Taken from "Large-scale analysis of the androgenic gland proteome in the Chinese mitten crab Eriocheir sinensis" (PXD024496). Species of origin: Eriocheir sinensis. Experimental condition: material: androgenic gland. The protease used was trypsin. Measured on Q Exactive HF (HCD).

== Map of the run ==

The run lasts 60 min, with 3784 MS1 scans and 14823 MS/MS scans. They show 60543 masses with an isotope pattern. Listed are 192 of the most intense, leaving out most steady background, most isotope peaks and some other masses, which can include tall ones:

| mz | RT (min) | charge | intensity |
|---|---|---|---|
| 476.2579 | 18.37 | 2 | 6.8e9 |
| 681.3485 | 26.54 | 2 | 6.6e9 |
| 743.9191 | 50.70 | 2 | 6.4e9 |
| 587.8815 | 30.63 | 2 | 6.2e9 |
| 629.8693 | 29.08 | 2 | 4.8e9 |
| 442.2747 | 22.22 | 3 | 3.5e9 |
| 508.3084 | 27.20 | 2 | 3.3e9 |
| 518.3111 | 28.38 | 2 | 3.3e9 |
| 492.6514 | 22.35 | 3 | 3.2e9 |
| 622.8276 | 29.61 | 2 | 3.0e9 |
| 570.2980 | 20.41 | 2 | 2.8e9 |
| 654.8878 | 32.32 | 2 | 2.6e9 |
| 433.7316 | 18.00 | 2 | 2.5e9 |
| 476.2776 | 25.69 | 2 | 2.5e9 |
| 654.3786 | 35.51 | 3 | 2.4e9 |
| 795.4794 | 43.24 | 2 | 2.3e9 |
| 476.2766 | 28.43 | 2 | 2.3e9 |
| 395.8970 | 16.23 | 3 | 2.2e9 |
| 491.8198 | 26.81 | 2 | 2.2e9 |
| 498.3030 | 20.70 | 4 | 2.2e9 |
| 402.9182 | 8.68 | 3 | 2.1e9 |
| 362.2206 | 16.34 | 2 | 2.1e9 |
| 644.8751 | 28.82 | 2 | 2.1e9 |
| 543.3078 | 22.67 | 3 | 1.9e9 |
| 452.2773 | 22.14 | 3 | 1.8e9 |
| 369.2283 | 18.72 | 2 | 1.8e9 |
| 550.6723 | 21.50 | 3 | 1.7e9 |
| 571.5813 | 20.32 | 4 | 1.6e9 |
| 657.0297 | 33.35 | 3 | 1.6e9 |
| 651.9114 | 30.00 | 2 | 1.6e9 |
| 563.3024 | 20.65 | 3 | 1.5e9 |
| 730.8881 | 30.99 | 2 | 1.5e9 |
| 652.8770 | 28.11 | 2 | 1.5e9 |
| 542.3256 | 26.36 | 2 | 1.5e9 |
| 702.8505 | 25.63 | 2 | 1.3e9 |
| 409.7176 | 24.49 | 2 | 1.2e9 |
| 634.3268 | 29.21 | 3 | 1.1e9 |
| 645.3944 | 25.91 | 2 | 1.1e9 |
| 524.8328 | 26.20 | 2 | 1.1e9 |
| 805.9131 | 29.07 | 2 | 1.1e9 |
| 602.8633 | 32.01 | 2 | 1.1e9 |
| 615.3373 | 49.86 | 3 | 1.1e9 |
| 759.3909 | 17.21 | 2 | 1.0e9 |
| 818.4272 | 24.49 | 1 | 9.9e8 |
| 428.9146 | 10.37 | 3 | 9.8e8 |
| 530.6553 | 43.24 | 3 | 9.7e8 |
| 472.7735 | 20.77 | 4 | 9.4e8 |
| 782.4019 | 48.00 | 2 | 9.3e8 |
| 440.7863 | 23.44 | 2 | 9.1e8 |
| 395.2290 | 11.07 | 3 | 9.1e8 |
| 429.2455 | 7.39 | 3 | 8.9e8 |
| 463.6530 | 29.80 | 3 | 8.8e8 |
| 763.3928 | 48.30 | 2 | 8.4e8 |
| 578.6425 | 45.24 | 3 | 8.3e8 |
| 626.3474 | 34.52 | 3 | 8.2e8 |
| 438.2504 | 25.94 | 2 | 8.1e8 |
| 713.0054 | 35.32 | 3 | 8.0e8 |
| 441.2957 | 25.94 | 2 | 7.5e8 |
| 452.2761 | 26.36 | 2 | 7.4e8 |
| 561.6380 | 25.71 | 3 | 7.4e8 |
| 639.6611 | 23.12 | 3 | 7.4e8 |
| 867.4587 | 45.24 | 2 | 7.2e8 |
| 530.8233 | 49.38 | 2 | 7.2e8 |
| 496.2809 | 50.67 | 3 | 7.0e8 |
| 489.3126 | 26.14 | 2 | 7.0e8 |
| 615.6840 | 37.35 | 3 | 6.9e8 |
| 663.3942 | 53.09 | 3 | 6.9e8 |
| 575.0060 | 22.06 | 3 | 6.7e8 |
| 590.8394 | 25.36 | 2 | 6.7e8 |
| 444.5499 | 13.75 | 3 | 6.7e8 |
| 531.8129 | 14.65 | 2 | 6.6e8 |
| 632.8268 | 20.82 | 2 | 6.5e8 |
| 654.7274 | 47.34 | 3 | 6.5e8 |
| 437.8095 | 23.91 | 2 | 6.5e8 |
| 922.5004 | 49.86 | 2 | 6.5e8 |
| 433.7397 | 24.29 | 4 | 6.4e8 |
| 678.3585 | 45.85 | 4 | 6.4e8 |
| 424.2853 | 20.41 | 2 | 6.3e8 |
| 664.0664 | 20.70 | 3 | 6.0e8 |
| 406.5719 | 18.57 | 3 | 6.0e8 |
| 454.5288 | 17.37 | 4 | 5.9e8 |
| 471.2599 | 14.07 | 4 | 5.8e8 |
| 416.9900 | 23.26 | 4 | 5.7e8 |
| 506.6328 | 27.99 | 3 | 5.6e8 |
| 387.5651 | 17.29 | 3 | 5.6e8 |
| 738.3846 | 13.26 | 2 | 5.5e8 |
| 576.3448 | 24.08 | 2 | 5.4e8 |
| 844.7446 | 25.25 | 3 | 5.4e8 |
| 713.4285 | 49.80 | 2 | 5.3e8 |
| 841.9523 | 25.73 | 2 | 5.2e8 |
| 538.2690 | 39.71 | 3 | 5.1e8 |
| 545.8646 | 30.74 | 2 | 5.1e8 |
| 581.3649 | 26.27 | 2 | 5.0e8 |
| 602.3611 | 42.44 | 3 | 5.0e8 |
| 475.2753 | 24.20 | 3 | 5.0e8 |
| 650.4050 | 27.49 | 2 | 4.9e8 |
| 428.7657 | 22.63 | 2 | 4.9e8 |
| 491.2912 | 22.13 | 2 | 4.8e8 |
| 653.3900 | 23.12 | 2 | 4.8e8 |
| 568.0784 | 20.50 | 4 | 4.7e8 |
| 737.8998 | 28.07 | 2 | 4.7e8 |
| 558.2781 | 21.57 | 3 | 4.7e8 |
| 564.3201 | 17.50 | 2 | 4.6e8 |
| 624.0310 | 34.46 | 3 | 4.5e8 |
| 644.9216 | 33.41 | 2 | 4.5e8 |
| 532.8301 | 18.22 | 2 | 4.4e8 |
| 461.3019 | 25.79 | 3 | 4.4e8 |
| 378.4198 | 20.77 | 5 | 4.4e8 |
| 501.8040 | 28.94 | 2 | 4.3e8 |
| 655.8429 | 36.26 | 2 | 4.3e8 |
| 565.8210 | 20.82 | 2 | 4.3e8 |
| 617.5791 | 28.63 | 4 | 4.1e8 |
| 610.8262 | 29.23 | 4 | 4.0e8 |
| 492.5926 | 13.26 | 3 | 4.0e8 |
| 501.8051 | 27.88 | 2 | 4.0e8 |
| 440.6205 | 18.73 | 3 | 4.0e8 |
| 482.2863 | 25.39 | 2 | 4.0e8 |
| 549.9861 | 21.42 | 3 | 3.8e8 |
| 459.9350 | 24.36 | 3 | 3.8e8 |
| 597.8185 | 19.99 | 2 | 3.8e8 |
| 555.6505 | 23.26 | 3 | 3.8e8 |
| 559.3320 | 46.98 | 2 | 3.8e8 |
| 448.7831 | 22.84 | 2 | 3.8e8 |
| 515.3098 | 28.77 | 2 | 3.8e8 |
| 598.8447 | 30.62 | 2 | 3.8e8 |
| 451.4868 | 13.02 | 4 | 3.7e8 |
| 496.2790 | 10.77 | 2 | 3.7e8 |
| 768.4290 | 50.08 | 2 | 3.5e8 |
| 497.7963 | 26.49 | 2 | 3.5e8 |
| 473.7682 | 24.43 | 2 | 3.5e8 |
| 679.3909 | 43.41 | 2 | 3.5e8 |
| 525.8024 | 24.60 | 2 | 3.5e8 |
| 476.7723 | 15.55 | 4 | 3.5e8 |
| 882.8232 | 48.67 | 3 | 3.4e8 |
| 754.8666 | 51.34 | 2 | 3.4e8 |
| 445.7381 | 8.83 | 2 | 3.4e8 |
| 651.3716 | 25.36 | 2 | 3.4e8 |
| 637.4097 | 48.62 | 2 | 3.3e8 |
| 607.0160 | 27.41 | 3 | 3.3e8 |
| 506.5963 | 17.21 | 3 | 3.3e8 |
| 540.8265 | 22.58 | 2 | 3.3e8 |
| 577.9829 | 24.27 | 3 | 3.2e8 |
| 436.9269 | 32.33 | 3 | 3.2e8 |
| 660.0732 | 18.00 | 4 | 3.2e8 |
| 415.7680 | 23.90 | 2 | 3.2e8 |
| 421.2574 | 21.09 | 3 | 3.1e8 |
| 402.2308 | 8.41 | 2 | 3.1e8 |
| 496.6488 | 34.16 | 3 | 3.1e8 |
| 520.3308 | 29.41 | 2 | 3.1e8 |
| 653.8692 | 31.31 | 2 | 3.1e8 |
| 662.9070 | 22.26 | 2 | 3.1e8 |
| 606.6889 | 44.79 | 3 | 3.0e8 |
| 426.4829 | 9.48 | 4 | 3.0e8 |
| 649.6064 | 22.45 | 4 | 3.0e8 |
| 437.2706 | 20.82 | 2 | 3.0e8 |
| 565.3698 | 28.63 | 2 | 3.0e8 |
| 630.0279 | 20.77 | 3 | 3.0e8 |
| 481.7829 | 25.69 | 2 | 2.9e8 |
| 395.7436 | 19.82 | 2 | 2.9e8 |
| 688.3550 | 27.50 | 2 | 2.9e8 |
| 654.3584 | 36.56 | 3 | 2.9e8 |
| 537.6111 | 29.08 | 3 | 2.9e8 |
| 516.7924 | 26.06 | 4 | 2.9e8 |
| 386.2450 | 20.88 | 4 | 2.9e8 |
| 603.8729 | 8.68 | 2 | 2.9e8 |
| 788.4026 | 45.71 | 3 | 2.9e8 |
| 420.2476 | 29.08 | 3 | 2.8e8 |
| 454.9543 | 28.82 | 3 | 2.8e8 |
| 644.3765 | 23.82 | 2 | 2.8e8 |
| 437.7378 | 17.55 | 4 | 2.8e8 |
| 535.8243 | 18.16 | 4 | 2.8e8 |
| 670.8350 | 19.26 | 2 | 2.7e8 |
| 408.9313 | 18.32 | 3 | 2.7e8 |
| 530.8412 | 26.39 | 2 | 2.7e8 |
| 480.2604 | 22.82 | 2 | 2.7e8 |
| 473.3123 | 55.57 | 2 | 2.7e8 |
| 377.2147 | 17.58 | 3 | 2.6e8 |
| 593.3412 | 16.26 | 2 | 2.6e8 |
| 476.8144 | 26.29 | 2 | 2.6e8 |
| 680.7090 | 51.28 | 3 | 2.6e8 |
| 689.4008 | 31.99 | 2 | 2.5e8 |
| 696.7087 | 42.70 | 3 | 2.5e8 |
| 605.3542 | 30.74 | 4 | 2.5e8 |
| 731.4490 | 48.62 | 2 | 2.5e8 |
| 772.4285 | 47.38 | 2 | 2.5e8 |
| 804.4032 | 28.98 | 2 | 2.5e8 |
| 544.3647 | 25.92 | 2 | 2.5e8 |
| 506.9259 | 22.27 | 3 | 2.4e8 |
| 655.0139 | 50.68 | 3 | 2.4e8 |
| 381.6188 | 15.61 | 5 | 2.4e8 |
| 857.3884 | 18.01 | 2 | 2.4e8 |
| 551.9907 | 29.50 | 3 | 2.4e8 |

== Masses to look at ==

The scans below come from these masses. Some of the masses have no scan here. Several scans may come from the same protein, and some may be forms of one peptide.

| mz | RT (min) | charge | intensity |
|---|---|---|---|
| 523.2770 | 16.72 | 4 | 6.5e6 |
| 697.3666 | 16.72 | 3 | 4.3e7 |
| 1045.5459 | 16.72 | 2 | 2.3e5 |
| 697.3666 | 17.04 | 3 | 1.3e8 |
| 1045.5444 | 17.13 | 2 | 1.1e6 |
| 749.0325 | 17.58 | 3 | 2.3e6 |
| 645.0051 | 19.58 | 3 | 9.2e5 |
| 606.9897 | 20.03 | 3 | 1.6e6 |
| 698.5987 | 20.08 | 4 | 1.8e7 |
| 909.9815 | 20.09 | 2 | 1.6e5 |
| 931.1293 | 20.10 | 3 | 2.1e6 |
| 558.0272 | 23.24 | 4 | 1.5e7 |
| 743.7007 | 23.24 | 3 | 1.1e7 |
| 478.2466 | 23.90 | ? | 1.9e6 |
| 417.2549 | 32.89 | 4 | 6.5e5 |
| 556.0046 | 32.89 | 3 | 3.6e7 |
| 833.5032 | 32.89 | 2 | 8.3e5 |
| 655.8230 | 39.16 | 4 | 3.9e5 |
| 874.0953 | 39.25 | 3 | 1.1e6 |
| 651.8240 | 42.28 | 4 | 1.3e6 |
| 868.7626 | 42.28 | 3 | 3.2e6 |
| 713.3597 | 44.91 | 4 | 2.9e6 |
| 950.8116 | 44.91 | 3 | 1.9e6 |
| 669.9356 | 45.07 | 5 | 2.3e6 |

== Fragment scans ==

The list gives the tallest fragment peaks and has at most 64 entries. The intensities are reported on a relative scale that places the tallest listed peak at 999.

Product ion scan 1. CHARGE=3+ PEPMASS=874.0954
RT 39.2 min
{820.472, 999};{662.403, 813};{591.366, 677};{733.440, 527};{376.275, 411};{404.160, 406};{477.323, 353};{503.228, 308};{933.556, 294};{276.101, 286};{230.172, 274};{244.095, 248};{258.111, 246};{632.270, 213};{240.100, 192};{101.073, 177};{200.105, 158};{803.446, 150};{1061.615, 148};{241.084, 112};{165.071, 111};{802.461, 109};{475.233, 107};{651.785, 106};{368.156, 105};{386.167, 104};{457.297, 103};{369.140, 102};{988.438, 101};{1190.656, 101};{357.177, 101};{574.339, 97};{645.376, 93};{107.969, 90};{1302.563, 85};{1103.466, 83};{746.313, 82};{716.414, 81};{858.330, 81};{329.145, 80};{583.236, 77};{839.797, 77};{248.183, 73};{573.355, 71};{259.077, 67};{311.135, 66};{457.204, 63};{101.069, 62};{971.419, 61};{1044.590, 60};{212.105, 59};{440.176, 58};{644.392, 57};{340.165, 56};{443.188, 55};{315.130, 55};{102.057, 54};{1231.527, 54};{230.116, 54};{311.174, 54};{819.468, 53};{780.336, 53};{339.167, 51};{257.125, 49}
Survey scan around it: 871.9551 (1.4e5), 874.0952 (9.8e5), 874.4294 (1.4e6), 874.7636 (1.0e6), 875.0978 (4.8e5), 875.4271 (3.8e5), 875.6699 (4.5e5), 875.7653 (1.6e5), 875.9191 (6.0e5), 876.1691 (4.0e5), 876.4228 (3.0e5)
Labelled peaks:
y1 +K(tmt) 376.275
y2 +T 477.323
y3 +N 591.366
y4 +A 662.403
y5 +A 733.440
y6 +S 820.472
y7 +L 933.556
y8 +Q 1061.615
y9 +E 1190.656
b2 +M(ox)Q 276.101
b3 +Q 404.160
b4 +V 503.228
b5 +E 632.270
b6 +N 746.313
b8 +EL 988.438
b9 +D 1103.466
b10 +Q 1231.527
b11 +A 1302.563
y3-18 573.355
y3-17 574.339
y4-18 644.392
y4-17 645.376
y5-17 716.414
y6-18 802.461
y6-17 803.446
y8-17 1044.590
b2-17 259.077
b7-17 858.330
b8-17 971.419
a4 475.233
internal SAA 230.116
internal QE-18 240.100
internal EN 244.095
internal QQ 257.125
internal QE 258.111
internal AQE-18 311.135
internal DQA 315.130
internal AQE 329.145
internal QVE-18 339.167
internal QVE 357.177
internal QEQ-18 368.156
internal QEQ 386.167
internal DQAQ 443.188
internal QAQE 457.204
Plausible peptides:
1. M(ox)QQVENELDQAQEQLSAANTK(tmt) - 99%
Source protein: Tropomyosin (A4URH3, Eriocheir sinensis)

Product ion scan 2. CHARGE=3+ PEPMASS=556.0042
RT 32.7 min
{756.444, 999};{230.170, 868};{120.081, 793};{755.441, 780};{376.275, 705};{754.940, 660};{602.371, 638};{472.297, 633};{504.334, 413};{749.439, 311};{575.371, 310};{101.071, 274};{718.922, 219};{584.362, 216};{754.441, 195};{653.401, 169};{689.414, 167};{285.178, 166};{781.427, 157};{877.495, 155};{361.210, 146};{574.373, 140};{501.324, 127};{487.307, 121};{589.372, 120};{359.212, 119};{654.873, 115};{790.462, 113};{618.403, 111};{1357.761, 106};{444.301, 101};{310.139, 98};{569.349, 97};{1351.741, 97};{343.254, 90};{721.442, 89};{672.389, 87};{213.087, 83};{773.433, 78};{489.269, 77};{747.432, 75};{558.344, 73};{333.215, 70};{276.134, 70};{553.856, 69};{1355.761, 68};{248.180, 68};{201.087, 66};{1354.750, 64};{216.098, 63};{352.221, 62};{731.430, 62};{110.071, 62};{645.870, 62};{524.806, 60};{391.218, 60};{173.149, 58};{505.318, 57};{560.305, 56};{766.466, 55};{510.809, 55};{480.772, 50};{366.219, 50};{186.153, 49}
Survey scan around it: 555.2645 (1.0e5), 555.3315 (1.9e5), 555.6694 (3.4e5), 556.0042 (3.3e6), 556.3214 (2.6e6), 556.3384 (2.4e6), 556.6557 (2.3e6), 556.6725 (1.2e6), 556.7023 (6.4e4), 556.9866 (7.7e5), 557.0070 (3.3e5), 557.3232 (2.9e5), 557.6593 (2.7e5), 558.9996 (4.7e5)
Labelled peaks:
y1 +K(tmt) 376.275
y2 +E 505.318
y3 +L 618.403
y5^2+ +MK(tmt) 553.856
y6^2+ +A 589.372
y7^2+ +Q 653.401
b1 +(tmt)-M 361.210
b2 +Q 489.269
b3 +A 560.305
b5^2+ +MK(tmt) 524.806
b7^2+ +LE 645.870
y2-18 487.307
a1 333.215
imm(Q) 101.071
whole tag 230.170
Plausible peptides:
1. (tmt)-MQAMK(tmt)LEK(tmt) - 90%
Source protein: Tropomyosin (A4URH3, Eriocheir sinensis)

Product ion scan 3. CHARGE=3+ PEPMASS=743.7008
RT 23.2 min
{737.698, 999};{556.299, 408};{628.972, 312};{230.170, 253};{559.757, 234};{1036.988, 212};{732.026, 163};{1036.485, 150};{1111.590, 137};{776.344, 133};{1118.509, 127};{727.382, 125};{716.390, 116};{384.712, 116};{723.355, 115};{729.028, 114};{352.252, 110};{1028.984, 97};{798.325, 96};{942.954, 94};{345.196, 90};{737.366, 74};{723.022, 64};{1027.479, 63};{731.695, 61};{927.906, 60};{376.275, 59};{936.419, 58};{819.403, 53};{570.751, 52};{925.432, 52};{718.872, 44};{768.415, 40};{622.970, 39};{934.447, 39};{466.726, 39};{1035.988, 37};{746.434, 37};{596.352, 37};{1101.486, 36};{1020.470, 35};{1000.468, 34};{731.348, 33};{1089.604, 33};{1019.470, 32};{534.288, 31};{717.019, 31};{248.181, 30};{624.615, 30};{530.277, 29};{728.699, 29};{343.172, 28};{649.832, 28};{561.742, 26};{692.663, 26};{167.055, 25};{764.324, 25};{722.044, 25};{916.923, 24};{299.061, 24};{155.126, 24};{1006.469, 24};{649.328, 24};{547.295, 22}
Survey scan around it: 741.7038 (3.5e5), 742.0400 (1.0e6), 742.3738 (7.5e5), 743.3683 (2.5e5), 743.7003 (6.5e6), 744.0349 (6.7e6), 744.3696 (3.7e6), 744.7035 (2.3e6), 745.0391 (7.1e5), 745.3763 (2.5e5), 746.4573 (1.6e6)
Labelled peaks: none made
Plausible peptides: no peptide assigned

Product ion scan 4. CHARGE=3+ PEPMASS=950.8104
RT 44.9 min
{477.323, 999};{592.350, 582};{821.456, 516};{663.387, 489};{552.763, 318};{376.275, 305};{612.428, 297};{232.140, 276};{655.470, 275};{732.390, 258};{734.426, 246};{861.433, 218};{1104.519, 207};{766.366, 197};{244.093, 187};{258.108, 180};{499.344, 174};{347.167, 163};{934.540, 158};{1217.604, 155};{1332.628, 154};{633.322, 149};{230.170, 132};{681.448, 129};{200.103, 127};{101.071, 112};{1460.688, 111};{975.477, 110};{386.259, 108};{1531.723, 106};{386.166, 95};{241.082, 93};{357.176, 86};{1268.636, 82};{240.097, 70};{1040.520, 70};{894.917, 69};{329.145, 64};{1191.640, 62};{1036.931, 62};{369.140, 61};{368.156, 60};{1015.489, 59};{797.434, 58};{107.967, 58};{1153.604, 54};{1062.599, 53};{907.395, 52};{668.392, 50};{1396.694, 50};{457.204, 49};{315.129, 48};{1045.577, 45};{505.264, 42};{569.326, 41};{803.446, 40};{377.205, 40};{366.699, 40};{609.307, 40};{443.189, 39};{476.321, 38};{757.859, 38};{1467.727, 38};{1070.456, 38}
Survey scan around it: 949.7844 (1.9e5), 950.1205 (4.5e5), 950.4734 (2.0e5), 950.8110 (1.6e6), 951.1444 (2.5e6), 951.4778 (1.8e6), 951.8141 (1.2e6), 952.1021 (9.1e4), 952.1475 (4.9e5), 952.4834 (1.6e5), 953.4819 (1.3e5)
Labelled peaks:
y1 +K(tmt) 376.275
y2 +T 477.323
y3 +N(deam) 592.350
y4 +A 663.387
y5 +A 734.426
y6 +S 821.456
y7 +L 934.540
y8 +Q 1062.599
y9 +E 1191.640
b1 +(tmt)-M(ox) 377.205
b2 +Q 505.264
b3 +Q 633.322
b4 +V 732.390
b5 +E 861.433
b6 +N 975.477
b7 +E 1104.519
b8 +L 1217.604
b9 +D 1332.628
b10 +Q 1460.688
b11 +A 1531.723
y6-18 803.446
y8-17 1045.577
b3-64 569.326
b4-64 668.392
b5-64 797.434
b7-64 1040.520
b8-64 1153.604
b9-64 1268.636
b10-64 1396.694
b11-64 1467.727
internal QA 200.103
internal QE-18 240.097
internal EN 244.093
internal QE 258.108
internal DQA 315.129
internal AQE 329.145
internal QVE 357.176
internal QEQ-18 368.156
internal QEQ 386.166
internal DQAQ 443.189
internal QAQE 457.204
imm(Q) 101.071
whole tag 230.170
Plausible peptides:
1. (tmt)-M(ox)QQVENELDQAQEQLSAAN(deam)TK(tmt) - 99%
Source protein: Tropomyosin (A4URH3, Eriocheir sinensis)

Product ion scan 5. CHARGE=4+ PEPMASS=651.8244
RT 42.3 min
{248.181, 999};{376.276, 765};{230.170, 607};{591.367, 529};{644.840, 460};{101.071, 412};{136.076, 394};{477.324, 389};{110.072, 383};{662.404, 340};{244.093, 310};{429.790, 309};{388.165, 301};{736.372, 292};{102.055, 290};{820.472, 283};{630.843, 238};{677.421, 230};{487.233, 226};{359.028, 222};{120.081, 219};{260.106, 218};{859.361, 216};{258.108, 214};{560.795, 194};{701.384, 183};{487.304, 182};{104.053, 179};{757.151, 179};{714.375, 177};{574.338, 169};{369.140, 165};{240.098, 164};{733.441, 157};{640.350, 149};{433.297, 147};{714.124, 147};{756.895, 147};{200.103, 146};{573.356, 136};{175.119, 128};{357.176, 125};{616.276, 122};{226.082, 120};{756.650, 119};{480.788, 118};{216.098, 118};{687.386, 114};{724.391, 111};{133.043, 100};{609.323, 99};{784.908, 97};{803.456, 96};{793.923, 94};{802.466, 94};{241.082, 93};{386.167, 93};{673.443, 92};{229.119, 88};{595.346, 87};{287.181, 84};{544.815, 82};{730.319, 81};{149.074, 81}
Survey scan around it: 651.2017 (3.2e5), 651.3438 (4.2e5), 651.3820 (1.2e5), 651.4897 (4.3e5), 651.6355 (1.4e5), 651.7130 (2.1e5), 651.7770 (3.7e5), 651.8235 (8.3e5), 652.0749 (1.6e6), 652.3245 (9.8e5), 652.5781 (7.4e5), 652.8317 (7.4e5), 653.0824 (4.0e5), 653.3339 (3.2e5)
Compared with scan 1, the neutral mass is about 16.00 Da lighter. Recurring here: scan 1's y1, y2, y3, y4, y5 and y6. Moved by the same mass: that scan's b2 to 260.106, b3 to 388.165, b4 to 487.233, b5 to 616.276, b6 to 730.319.
Labelled peaks:
y1 +K(tmt) 376.276
y2 +T 477.324
y3 +N 591.367
y4 +A 662.404
y5 +A 733.441
y6 +S 820.472
b2 +MQ 260.106
b3 +Q 388.165
b4 +V 487.233
b5 +E 616.276
b6 +N 730.319
b7 +E 859.361
y3-18 573.356
y3-17 574.338
y3-18^2+ 287.181
y6-18 802.466
internal QVE 357.176
internal QEQ 386.167
imm(Q) 101.071
imm(E) 102.055
imm(M) 104.053
whole tag 230.170
Plausible peptides:
1. MQQVENELDQAQEQLSAANTK(tmt) - 99%
Source protein: Tropomyosin (A4URH3, Eriocheir sinensis)

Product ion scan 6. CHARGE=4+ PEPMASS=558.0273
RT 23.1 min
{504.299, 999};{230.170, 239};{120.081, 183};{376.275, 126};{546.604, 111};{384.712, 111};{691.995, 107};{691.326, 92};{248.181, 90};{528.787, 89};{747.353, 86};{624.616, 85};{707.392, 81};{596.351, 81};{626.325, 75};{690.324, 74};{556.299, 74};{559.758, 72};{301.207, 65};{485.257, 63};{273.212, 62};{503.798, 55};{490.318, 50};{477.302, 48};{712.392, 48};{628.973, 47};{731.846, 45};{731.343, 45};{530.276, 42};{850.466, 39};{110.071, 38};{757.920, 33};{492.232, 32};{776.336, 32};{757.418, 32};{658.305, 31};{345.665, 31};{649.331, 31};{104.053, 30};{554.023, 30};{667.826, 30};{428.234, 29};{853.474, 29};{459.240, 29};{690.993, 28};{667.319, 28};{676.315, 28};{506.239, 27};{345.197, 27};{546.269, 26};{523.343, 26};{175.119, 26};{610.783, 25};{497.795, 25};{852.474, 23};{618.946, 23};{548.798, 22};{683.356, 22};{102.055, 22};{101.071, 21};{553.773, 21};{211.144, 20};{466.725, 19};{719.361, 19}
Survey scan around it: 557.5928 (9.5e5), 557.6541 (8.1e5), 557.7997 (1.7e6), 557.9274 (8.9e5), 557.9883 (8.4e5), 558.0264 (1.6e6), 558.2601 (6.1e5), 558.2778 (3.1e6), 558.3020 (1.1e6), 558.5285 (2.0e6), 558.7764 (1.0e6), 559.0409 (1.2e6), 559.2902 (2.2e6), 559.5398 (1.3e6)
Labelled peaks: none made
Plausible peptides: unknown

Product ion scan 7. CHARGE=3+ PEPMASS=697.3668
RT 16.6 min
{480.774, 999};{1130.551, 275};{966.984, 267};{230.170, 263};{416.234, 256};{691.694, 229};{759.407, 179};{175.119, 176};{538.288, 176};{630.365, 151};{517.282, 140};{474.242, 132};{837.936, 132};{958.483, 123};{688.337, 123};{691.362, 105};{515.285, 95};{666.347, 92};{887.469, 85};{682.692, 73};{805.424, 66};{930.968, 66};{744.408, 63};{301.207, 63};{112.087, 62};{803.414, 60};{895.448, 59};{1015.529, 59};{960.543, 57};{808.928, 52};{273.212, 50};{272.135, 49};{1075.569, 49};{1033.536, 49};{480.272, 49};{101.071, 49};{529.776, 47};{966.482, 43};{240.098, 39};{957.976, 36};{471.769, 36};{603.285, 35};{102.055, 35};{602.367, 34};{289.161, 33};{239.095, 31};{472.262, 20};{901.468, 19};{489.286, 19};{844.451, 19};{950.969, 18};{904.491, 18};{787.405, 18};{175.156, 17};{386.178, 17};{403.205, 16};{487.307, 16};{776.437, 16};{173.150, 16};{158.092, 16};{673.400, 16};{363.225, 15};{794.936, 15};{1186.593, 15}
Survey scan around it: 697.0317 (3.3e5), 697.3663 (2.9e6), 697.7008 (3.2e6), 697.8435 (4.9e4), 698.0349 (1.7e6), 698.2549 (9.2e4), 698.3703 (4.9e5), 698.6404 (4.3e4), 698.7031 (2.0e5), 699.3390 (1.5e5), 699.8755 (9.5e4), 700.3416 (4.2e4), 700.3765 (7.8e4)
Labelled peaks:
y1 +R 175.119
y2 +N 289.161
y3 +N 403.205
y4 +A 474.242
y5 +E 603.285
y6 +K(tmt) 960.543
y6^2+ 480.774
y7 +N(deam) 1075.569
y7^2+ 538.288
y9^2+ +QQ 666.347
y11^2+ +LE 787.405
y12^2+ +T 837.936
y13^2+ +D 895.448
b1 +(tmt)-A 301.207
b2 +D 416.234
b3 +T 517.282
b4 +L 630.365
b5 +E 759.407
b6 +Q 887.469
b7 +Q 1015.529
b8 +N(deam) 1130.551
b9^2+ +K(tmt) 744.408
b10^2+ +E 808.928
b11^2+ +A 844.451
b12^2+ +N 901.468
b13^2+ +N 958.483
y1-17 158.092
y2-17 272.135
y3-17 386.178
y6-18^2+ 471.769
y6-17^2+ 472.262
y7-17^2+ 529.776
y8-17 1186.593
a1 273.212
a3 489.286
a4 602.367
parent-18^3+ 691.362
parent-17^3+ 691.694
internal K(tmt)E 487.307
imm(Q) 101.071
imm(E) 102.055
imm(R-17) 112.087
whole tag 230.170
Plausible peptides:
1. (tmt)-ADTLEQQN(deam)K(tmt)EANNR - 99%
Source protein: Tropomyosin (A4URH3, Eriocheir sinensis)

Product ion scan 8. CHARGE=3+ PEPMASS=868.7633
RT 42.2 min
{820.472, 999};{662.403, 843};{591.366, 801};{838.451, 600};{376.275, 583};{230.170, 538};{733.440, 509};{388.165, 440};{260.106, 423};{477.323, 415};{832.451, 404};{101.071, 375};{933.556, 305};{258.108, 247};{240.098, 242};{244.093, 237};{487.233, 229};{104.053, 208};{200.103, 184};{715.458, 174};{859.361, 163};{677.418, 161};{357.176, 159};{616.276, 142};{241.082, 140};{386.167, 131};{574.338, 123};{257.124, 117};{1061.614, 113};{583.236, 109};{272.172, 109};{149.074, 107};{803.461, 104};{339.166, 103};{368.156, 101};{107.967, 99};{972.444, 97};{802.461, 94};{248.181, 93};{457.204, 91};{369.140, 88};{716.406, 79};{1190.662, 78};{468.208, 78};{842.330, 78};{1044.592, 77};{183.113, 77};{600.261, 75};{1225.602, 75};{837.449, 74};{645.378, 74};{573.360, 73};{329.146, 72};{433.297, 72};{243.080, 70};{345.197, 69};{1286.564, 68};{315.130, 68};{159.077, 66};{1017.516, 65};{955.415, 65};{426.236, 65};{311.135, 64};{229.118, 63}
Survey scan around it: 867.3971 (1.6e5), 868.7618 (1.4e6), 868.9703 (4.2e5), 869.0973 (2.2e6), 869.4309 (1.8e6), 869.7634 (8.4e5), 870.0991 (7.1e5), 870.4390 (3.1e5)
The same neutral mass as scan 5, at another charge and at about the same time. Recurring here: that scan's b5, b7, y1, y2, y3, y4, y5 and y6.
Labelled peaks:
y1 +K(tmt) 376.275
y2 +T 477.323
y3 +N 591.366
y4 +A 662.403
y5 +A 733.440
y6 +S 820.472
y7 +L 933.556
y8 +Q 1061.614
y9 +E 1190.662
b2 +MQ 260.106
b3 +Q 388.165
b4 +V 487.233
b5 +E 616.276
b7 +NE 859.361
b8 +L 972.444
b11 +DQA 1286.564
y3-18 573.360
y3-17 574.338
y4-17 645.378
y6-18 802.461
y8-17 1044.592
b2-17 243.080
b7-17 842.330
b8-17 955.415
internal SA 159.077
internal QA 200.103
internal VE 229.118
internal QE-18 240.098
internal EN 244.093
internal QQ 257.124
internal QE 258.108
internal AQE-18 311.135
internal DQA 315.130
internal AQE 329.146
internal QVE-18 339.166
internal QVE 357.176
internal QEQ-18 368.156
internal QEQ 386.167
internal QAQE 457.204
imm(Q) 101.071
imm(M) 104.053
whole tag 230.170
Plausible peptides:
1. MQQVENELDQAQEQLSAANTK(tmt) - 99%
Source protein: Tropomyosin (A4URH3, Eriocheir sinensis)

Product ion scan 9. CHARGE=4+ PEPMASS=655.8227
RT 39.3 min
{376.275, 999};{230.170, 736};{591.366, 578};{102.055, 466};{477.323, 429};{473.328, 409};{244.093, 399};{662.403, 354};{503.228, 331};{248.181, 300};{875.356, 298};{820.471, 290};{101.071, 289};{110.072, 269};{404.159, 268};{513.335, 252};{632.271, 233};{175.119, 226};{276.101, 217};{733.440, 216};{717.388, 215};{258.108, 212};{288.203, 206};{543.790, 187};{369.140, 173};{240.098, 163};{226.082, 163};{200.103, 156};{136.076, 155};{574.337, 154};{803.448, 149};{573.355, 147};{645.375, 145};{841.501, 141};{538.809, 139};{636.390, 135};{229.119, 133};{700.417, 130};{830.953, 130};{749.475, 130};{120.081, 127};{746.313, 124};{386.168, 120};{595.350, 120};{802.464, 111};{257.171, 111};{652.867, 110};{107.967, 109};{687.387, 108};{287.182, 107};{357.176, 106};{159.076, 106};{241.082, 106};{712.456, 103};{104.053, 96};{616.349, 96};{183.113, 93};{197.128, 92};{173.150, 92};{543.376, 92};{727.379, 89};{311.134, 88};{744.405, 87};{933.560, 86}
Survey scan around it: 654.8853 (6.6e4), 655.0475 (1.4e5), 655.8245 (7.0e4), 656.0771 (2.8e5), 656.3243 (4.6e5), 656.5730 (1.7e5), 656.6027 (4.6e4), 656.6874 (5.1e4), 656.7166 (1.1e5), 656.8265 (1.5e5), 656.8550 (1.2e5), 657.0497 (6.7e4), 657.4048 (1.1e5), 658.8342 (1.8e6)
Same neutral mass as scan 1, at another charge and at about the same time. Shared peaks include that scan's b6, y1, y2, y3, y4, y5, y6 and y7.
Labelled peaks:
y1 +K(tmt) 376.275
y2 +T 477.323
y3 +N 591.366
y4 +A 662.403
y5 +A 733.440
y6 +S 820.471
y7 +L 933.560
b2 +M(ox)Q 276.101
b3 +Q 404.159
b4 +V 503.228
b5 +E 632.271
b6 +N 746.313
b7 +E 875.356
y3-18 573.355
y3-17 574.337
y3-18^2+ 287.182
y4-17 645.375
y6-18 802.464
y6-17 803.448
internal SA 159.076
internal QA 200.103
internal EN-18 226.082
internal VE 229.119
internal QE-18 240.098
internal EN 244.093
internal QE 258.108
internal QVE 357.176
internal QEQ 386.168
imm(Q) 101.071
imm(E) 102.055
imm(M) 104.053
whole tag 230.170
Plausible peptides:
1. M(ox)QQVENELDQAQEQLSAANTK(tmt) - 99%
Source protein: Tropomyosin (A4URH3, Eriocheir sinensis)

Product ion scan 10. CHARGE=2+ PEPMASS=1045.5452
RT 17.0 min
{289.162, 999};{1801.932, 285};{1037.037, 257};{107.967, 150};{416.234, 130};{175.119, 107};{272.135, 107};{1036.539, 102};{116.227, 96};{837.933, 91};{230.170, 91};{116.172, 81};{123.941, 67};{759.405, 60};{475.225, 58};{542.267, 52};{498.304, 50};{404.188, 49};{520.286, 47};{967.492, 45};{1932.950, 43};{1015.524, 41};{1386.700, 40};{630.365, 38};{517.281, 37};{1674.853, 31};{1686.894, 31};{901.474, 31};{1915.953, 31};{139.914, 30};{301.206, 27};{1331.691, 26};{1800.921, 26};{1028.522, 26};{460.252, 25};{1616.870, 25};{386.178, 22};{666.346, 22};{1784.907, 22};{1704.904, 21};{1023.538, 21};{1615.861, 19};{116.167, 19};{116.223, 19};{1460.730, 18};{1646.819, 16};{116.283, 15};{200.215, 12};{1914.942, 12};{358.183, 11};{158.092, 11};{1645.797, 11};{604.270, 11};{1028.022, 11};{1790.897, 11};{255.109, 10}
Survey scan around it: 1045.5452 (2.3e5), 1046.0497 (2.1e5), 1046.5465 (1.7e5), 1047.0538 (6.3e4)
Same neutral mass as scan 7, at another charge and at about the same time. A modification may sit on another residue here, which would move the fragments between the two sites. Shared peaks include that scan's b4, b5, b7, b12^2+, y1, y2, y9^2+ and y12^2+.
Labelled peaks:
y1 +R 175.119
y2 +N 289.162
y3 +N(deam) 404.188
y4 +A 475.225
y5 +E 604.270
y9 1331.691
y9^2+ 666.346
y10 +E 1460.730
y12 +TL 1674.853
y12^2+ 837.933
b1 +(tmt)-A 301.206
b2 +D 416.234
b3 +T 517.281
b4 +L 630.365
b5 +E 759.405
b7 +QQ 1015.524
b10 +NK(tmt)E 1615.861
b11 +A 1686.894
b12 +N(deam) 1801.932
b12^2+ 901.474
y1-17 158.092
y2-17 272.135
y3-18 386.178
b12-17 1784.907
parent-18^2+ 1036.539
parent-17^2+ 1037.037
whole tag 230.170
b10 13C 1616.870
Plausible peptides:
1. (tmt)-ADTLEQQNK(tmt)EAN(deam)NR - 99%
Source protein: Tropomyosin (A4URH3, Eriocheir sinensis)

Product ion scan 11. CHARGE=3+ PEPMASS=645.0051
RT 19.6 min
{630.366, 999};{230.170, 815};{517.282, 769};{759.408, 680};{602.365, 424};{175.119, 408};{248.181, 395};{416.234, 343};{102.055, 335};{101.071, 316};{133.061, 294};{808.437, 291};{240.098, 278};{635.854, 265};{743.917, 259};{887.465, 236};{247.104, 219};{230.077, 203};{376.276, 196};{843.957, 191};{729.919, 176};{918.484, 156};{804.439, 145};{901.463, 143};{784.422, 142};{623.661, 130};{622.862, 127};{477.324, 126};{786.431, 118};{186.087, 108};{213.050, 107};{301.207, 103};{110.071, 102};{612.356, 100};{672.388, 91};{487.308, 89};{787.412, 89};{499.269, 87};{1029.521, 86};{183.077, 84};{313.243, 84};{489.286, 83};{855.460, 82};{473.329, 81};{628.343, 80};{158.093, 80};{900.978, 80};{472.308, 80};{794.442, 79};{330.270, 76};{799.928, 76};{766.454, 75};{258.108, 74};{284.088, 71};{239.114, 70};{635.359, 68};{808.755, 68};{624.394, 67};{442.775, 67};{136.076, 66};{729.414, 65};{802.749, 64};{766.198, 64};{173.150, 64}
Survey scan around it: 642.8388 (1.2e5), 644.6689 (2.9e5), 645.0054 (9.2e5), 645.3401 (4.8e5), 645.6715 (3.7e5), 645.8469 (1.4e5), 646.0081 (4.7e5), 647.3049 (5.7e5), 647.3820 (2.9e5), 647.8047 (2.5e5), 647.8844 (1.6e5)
Compared with scan 10, the neutral mass is about 157.08 Da lighter. The peaks in common include that scan's b1, b2, b3, b4 and b5. Moved by the same mass: scan 10's y3 to 247.104 (y2 here).
Labelled peaks:
y1 +N 133.061
y2 +N 247.104
y5 +K(tmt)EA 804.439
y6 +N 918.484
b1 +(tmt)-A 301.207
b2 +D 416.234
b3 +T 517.282
b4 +L 630.366
b5 +E 759.408
b6 +Q 887.465
b9^2+ +QNK(tmt) 743.917
b10^2+ +E 808.437
b11^2+ +A 843.957
b12^2+ +N 900.978
y2-17 230.077
y5-18 786.431
y5-17 787.412
y6-17 901.463
y7-17 1029.521
b3-18 499.269
b4-18 612.356
b10-17^2+ 799.928
a3 489.286
internal AN-28 158.093
internal AN 186.087
internal EQ-18 240.098
internal EQ 258.108
internal NK(tmt) 472.308
internal K(tmt)E 487.308
internal NK(tmt)EA 672.388
internal QNK(tmt)E 729.414
imm(Q) 101.071
imm(E) 102.055
whole tag 230.170
Plausible peptides:
1. (tmt)-ADTLEQQNK(tmt)EANN - 99%
Source protein: Tropomyosin (A4URH3, Eriocheir sinensis)

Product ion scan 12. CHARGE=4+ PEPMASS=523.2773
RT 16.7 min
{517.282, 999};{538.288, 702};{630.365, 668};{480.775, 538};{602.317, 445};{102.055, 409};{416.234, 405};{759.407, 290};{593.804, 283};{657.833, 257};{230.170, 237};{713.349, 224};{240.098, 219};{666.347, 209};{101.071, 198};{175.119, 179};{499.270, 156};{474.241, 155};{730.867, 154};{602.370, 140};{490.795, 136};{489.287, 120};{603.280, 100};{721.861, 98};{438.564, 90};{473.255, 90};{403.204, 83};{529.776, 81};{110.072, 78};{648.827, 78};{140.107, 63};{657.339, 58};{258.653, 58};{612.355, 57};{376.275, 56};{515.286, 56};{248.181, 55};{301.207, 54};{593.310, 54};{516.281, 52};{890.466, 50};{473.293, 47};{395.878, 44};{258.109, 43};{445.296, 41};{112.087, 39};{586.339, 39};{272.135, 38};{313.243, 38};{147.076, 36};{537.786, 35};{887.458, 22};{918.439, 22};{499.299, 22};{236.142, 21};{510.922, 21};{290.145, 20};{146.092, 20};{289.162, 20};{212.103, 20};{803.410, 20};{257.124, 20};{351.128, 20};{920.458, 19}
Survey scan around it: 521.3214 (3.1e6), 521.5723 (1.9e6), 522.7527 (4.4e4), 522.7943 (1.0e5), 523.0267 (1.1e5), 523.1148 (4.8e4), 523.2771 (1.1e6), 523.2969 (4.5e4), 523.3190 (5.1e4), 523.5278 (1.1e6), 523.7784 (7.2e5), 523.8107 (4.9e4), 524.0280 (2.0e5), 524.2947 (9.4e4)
The same neutral mass as scan 7, at another charge and at about the same time. The peaks in common include scan 7's y1, y2, y3, y4, y5, y6^2+, y7^2+ and y9^2+.
Labelled peaks:
y1 +R 175.119
y2 +N 289.162
y3 +N 403.204
y4 +A 474.241
y5 +E 603.280
y6^2+ +K(tmt) 480.775
y7^2+ +N(deam) 538.288
y8^2+ +Q 602.317
y9^2+ +Q 666.347
y10^2+ +E 730.867
b1 +(tmt)-A 301.207
b2 +D 416.234
b3 +T 517.282
b4 +L 630.365
b5 +E 759.407
b6 +Q 887.458
y2-17 272.135
y7-17^2+ 529.776
y8-18^2+ 593.310
y8-17^2+ 593.804
y9-18^2+ 657.339
y9-17^2+ 657.833
y10-18^2+ 721.861
b3-18 499.270
b4-18 612.355
a3 489.287
a4 602.370
internal EQ-18 240.098
internal QQ 257.124
internal EQ 258.109
internal N(deam)K(tmt)-28 445.296
internal N(deam)K(tmt) 473.293
imm(Q) 101.071
imm(E) 102.055
imm(R-17) 112.087
whole tag 230.170
Plausible peptides:
1. (tmt)-ADTLEQQN(deam)K(tmt)EANNR - 98%
Source protein: Tropomyosin (A4URH3, Eriocheir sinensis)

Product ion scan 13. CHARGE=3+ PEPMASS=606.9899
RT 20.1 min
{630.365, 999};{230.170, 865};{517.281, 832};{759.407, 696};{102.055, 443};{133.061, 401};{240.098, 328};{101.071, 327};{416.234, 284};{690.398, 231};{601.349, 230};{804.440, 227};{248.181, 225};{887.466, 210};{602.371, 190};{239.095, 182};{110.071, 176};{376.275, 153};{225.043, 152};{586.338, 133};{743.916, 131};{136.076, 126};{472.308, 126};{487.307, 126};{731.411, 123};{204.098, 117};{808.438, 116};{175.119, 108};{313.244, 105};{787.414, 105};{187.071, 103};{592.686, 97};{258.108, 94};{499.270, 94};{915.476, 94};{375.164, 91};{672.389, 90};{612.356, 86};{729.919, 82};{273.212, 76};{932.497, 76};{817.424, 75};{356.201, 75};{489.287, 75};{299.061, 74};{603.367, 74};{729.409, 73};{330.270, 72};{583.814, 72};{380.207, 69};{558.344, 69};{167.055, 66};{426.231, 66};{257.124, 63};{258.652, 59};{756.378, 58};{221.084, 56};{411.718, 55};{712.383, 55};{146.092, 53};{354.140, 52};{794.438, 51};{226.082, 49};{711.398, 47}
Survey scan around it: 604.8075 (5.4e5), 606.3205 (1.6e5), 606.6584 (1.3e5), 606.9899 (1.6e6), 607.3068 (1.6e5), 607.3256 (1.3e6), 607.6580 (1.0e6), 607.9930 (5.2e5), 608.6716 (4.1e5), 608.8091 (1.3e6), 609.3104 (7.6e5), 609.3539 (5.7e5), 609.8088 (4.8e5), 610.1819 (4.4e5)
Against scan 11, this peptide measures about 114.05 Da lighter. The peaks in common include that scan's b2, b3, b4, b5, b6, b9^2+, b10^2+ and y1. Moved by the same mass: that scan's y5 to 690.398 (y4 here), y6 to 804.440 (y5 here).
Labelled peaks:
y1 +N 133.061
y2 +A 204.098
y4 +K(tmt)E 690.398
y5 +N 804.440
y6 +Q 932.497
b2 +(tmt)-AD 416.234
b3 +T 517.281
b4 +L 630.365
b5 +E 759.407
b6 +Q 887.466
b9^2+ +QNK(tmt) 743.916
b10^2+ +E 808.438
y2-17 187.071
y4-18 672.389
y5-17 787.414
y6-17 915.476
b3-18 499.270
b4-18 612.356
a1 273.212
a3 489.287
a4 602.371
a5 731.411
internal EQ-18 240.098
internal QQ 257.124
internal EQ 258.108
internal NK(tmt) 472.308
internal K(tmt)E 487.307
internal K(tmt)EA 558.344
internal NK(tmt)E 601.349
internal QNK(tmt)E 729.409
imm(Q) 101.071
imm(E) 102.055
whole tag 230.170
Plausible peptides:
1. (tmt)-ADTLEQQNK(tmt)EAN - 99%
Source protein: Tropomyosin (A4URH3, Eriocheir sinensis)

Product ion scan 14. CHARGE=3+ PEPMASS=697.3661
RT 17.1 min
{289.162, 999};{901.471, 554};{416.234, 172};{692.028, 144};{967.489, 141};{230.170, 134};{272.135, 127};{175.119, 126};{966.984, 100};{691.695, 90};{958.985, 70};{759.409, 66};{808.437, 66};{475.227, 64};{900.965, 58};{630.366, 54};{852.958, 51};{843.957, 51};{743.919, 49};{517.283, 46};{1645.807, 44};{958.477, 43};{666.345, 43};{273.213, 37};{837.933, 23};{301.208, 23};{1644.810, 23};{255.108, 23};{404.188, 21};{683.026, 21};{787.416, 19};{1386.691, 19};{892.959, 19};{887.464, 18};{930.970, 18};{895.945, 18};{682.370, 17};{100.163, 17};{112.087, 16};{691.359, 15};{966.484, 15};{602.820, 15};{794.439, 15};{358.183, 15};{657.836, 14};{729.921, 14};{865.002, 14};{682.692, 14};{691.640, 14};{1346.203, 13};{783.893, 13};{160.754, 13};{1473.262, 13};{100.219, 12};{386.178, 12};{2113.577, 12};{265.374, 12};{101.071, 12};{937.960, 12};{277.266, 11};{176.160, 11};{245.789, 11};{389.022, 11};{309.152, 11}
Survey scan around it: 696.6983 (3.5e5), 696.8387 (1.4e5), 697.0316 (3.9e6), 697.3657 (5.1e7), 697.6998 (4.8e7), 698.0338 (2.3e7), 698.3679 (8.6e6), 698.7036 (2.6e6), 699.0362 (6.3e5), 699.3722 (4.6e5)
The same neutral mass as scan 10, at another charge and at about the same time. Recurring here: that scan's b5, b12^2+, y1, y2, y3, y4, y9^2+ and y12^2+.
Labelled peaks:
y1 +R 175.119
y2 +N 289.162
y3 +N(deam) 404.188
y4 +A 475.227
y9^2+ 666.345
y11^2+ +LE 787.416
y12^2+ +T 837.933
b1 +(tmt)-A 301.208
b2 +D 416.234
b3 +T 517.283
b4 +L 630.366
b5 +E 759.409
b6 +Q 887.464
b9^2+ +QNK(tmt) 743.919
b10^2+ +E 808.437
b11^2+ +A 843.957
b12^2+ +N(deam) 901.471
y2-17 272.135
y3-18 386.178
y9-17^2+ 657.836
b12-17^2+ 892.959
a1 273.213
parent-18^3+ 691.359
parent-17^3+ 691.695
imm(Q) 101.071
imm(R-17) 112.087
whole tag 230.170
parent-17^3+ 13C 692.028
Plausible peptides:
1. (tmt)-ADTLEQQNK(tmt)EAN(deam)NR - 99%
Source protein: Tropomyosin (A4URH3, Eriocheir sinensis)

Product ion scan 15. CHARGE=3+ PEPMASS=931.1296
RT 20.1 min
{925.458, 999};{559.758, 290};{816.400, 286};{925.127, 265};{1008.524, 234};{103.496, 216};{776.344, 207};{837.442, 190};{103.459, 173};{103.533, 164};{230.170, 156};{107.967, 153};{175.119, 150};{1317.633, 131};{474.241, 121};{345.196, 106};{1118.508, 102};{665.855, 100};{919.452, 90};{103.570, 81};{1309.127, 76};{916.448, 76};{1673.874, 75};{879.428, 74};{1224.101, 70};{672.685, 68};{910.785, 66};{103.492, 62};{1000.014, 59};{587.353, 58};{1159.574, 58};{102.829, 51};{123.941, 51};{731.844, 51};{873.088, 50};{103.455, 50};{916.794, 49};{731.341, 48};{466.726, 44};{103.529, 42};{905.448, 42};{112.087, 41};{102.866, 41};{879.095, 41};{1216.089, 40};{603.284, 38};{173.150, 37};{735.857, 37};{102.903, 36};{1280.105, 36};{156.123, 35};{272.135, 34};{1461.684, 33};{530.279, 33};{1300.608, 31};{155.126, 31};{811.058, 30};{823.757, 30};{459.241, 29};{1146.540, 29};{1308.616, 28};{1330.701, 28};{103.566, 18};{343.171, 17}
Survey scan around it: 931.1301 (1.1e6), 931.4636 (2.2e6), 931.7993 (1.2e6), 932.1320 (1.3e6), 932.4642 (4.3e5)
Relative to scan 12, this peptide measures about 701.29 Da heavier. Shared peaks include scan 12's y1, y4 and y5.
Labelled peaks:
y1 +R 175.119
y4 +ANN 474.241
y5 +E 603.284
y9 1330.701
y9^2+ 665.855
y12 +TLE 1673.874
y12^2+ 837.442
y15^2+ +RAD 1008.524
y19^2+ 1224.101
y19^3+ 816.400
b1 +(tmt)-D 345.196
b2 +N 459.241
b3 +A 530.279
b5 +MD 776.344
b6^2+ +R 466.726
b8 +AD 1118.508
b8^2+ 559.758
b11 +TLE 1461.684
b11^2+ 731.341
b16^2+ 1159.574
b19^2+ +ANN 1309.127
y2-17 272.135
y15-17^2+ 1000.014
parent-18^3+ 925.127
parent-17^3+ 925.458
internal DRA 343.171
imm(R-17) 112.087
whole tag 230.170
b11^2+ 13C 731.844
Plausible peptides:
1. (tmt)-DNAMDRADTLEQQNK(tmt)EANNR - 98%
Source protein: Tropomyosin (A4URH3, Eriocheir sinensis)

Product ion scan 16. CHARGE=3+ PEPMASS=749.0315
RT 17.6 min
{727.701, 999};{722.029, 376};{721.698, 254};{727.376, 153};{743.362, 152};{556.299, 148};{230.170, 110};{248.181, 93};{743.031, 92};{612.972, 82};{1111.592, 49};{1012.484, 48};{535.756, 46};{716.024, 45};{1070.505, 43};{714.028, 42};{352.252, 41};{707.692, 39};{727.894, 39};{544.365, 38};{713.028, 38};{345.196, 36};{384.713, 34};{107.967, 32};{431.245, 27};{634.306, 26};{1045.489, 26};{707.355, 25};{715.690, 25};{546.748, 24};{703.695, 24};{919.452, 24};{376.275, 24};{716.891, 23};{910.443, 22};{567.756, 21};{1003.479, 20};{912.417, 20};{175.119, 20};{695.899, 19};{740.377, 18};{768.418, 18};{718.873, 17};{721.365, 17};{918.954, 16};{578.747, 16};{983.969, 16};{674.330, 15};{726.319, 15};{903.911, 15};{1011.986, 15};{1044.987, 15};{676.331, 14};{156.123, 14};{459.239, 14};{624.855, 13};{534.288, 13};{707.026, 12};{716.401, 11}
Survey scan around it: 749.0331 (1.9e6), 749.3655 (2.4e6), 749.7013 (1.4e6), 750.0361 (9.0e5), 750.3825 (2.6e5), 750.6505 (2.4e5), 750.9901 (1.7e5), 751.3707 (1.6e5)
Labelled peaks: none made
Plausible peptides: unknown

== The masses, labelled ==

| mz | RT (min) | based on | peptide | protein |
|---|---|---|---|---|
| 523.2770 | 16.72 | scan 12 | (tmt)-ADTLEQQN(deam)K(tmt)EANNR | Tropomyosin (A4URH3) |
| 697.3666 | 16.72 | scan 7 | (tmt)-ADTLEQQN(deam)K(tmt)EANNR | Tropomyosin (A4URH3) |
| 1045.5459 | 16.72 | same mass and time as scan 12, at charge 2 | (tmt)-ADTLEQQN(deam)K(tmt)EANNR | Tropomyosin (A4URH3) |
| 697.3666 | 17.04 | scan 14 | (tmt)-ADTLEQQNK(tmt)EAN(deam)NR | Tropomyosin (A4URH3) |
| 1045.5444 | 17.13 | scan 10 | (tmt)-ADTLEQQNK(tmt)EAN(deam)NR | Tropomyosin (A4URH3) |
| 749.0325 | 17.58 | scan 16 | unknown | - |
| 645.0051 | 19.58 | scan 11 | (tmt)-ADTLEQQNK(tmt)EANN | Tropomyosin (A4URH3) |
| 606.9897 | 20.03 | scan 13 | (tmt)-ADTLEQQNK(tmt)EAN | Tropomyosin (A4URH3) |
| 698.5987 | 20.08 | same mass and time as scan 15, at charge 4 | (tmt)-DNAMDRADTLEQQNK(tmt)EANNR | Tropomyosin (A4URH3) |
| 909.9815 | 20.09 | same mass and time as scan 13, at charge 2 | (tmt)-ADTLEQQNK(tmt)EAN | Tropomyosin (A4URH3) |
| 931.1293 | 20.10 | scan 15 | (tmt)-DNAMDRADTLEQQNK(tmt)EANNR | Tropomyosin (A4URH3) |
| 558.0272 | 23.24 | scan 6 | unknown | - |
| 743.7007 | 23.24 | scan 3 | unknown | - |
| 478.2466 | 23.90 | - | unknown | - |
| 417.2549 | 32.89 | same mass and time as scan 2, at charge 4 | (tmt)-MQAMK(tmt)LEK(tmt) | Tropomyosin (A4URH3) |
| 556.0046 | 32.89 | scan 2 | (tmt)-MQAMK(tmt)LEK(tmt) | Tropomyosin (A4URH3) |
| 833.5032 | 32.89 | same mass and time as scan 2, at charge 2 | (tmt)-MQAMK(tmt)LEK(tmt) | Tropomyosin (A4URH3) |
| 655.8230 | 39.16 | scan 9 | M(ox)QQVENELDQAQEQLSAANTK(tmt) | Tropomyosin (A4URH3) |
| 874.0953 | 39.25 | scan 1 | M(ox)QQVENELDQAQEQLSAANTK(tmt) | Tropomyosin (A4URH3) |
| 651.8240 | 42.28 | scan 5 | MQQVENELDQAQEQLSAANTK(tmt) | Tropomyosin (A4URH3) |
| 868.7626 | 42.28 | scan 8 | MQQVENELDQAQEQLSAANTK(tmt) | Tropomyosin (A4URH3) |
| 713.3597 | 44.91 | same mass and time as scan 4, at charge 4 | (tmt)-M(ox)QQVENELDQAQEQLSAAN(deam)TK(tmt) | Tropomyosin (A4URH3) |
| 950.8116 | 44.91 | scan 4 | (tmt)-M(ox)QQVENELDQAQEQLSAAN(deam)TK(tmt) | Tropomyosin (A4URH3) |
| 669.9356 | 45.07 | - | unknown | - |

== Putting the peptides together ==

- Scans 1, 2, 4, 5, 7, 8, 9, 10, 11, 12, 13, 14 and 15: 6 peptides of Tropomyosin (A4URH3, Eriocheir sinensis). These scans cover residues 8-35 and 50-70 of its 284 residues.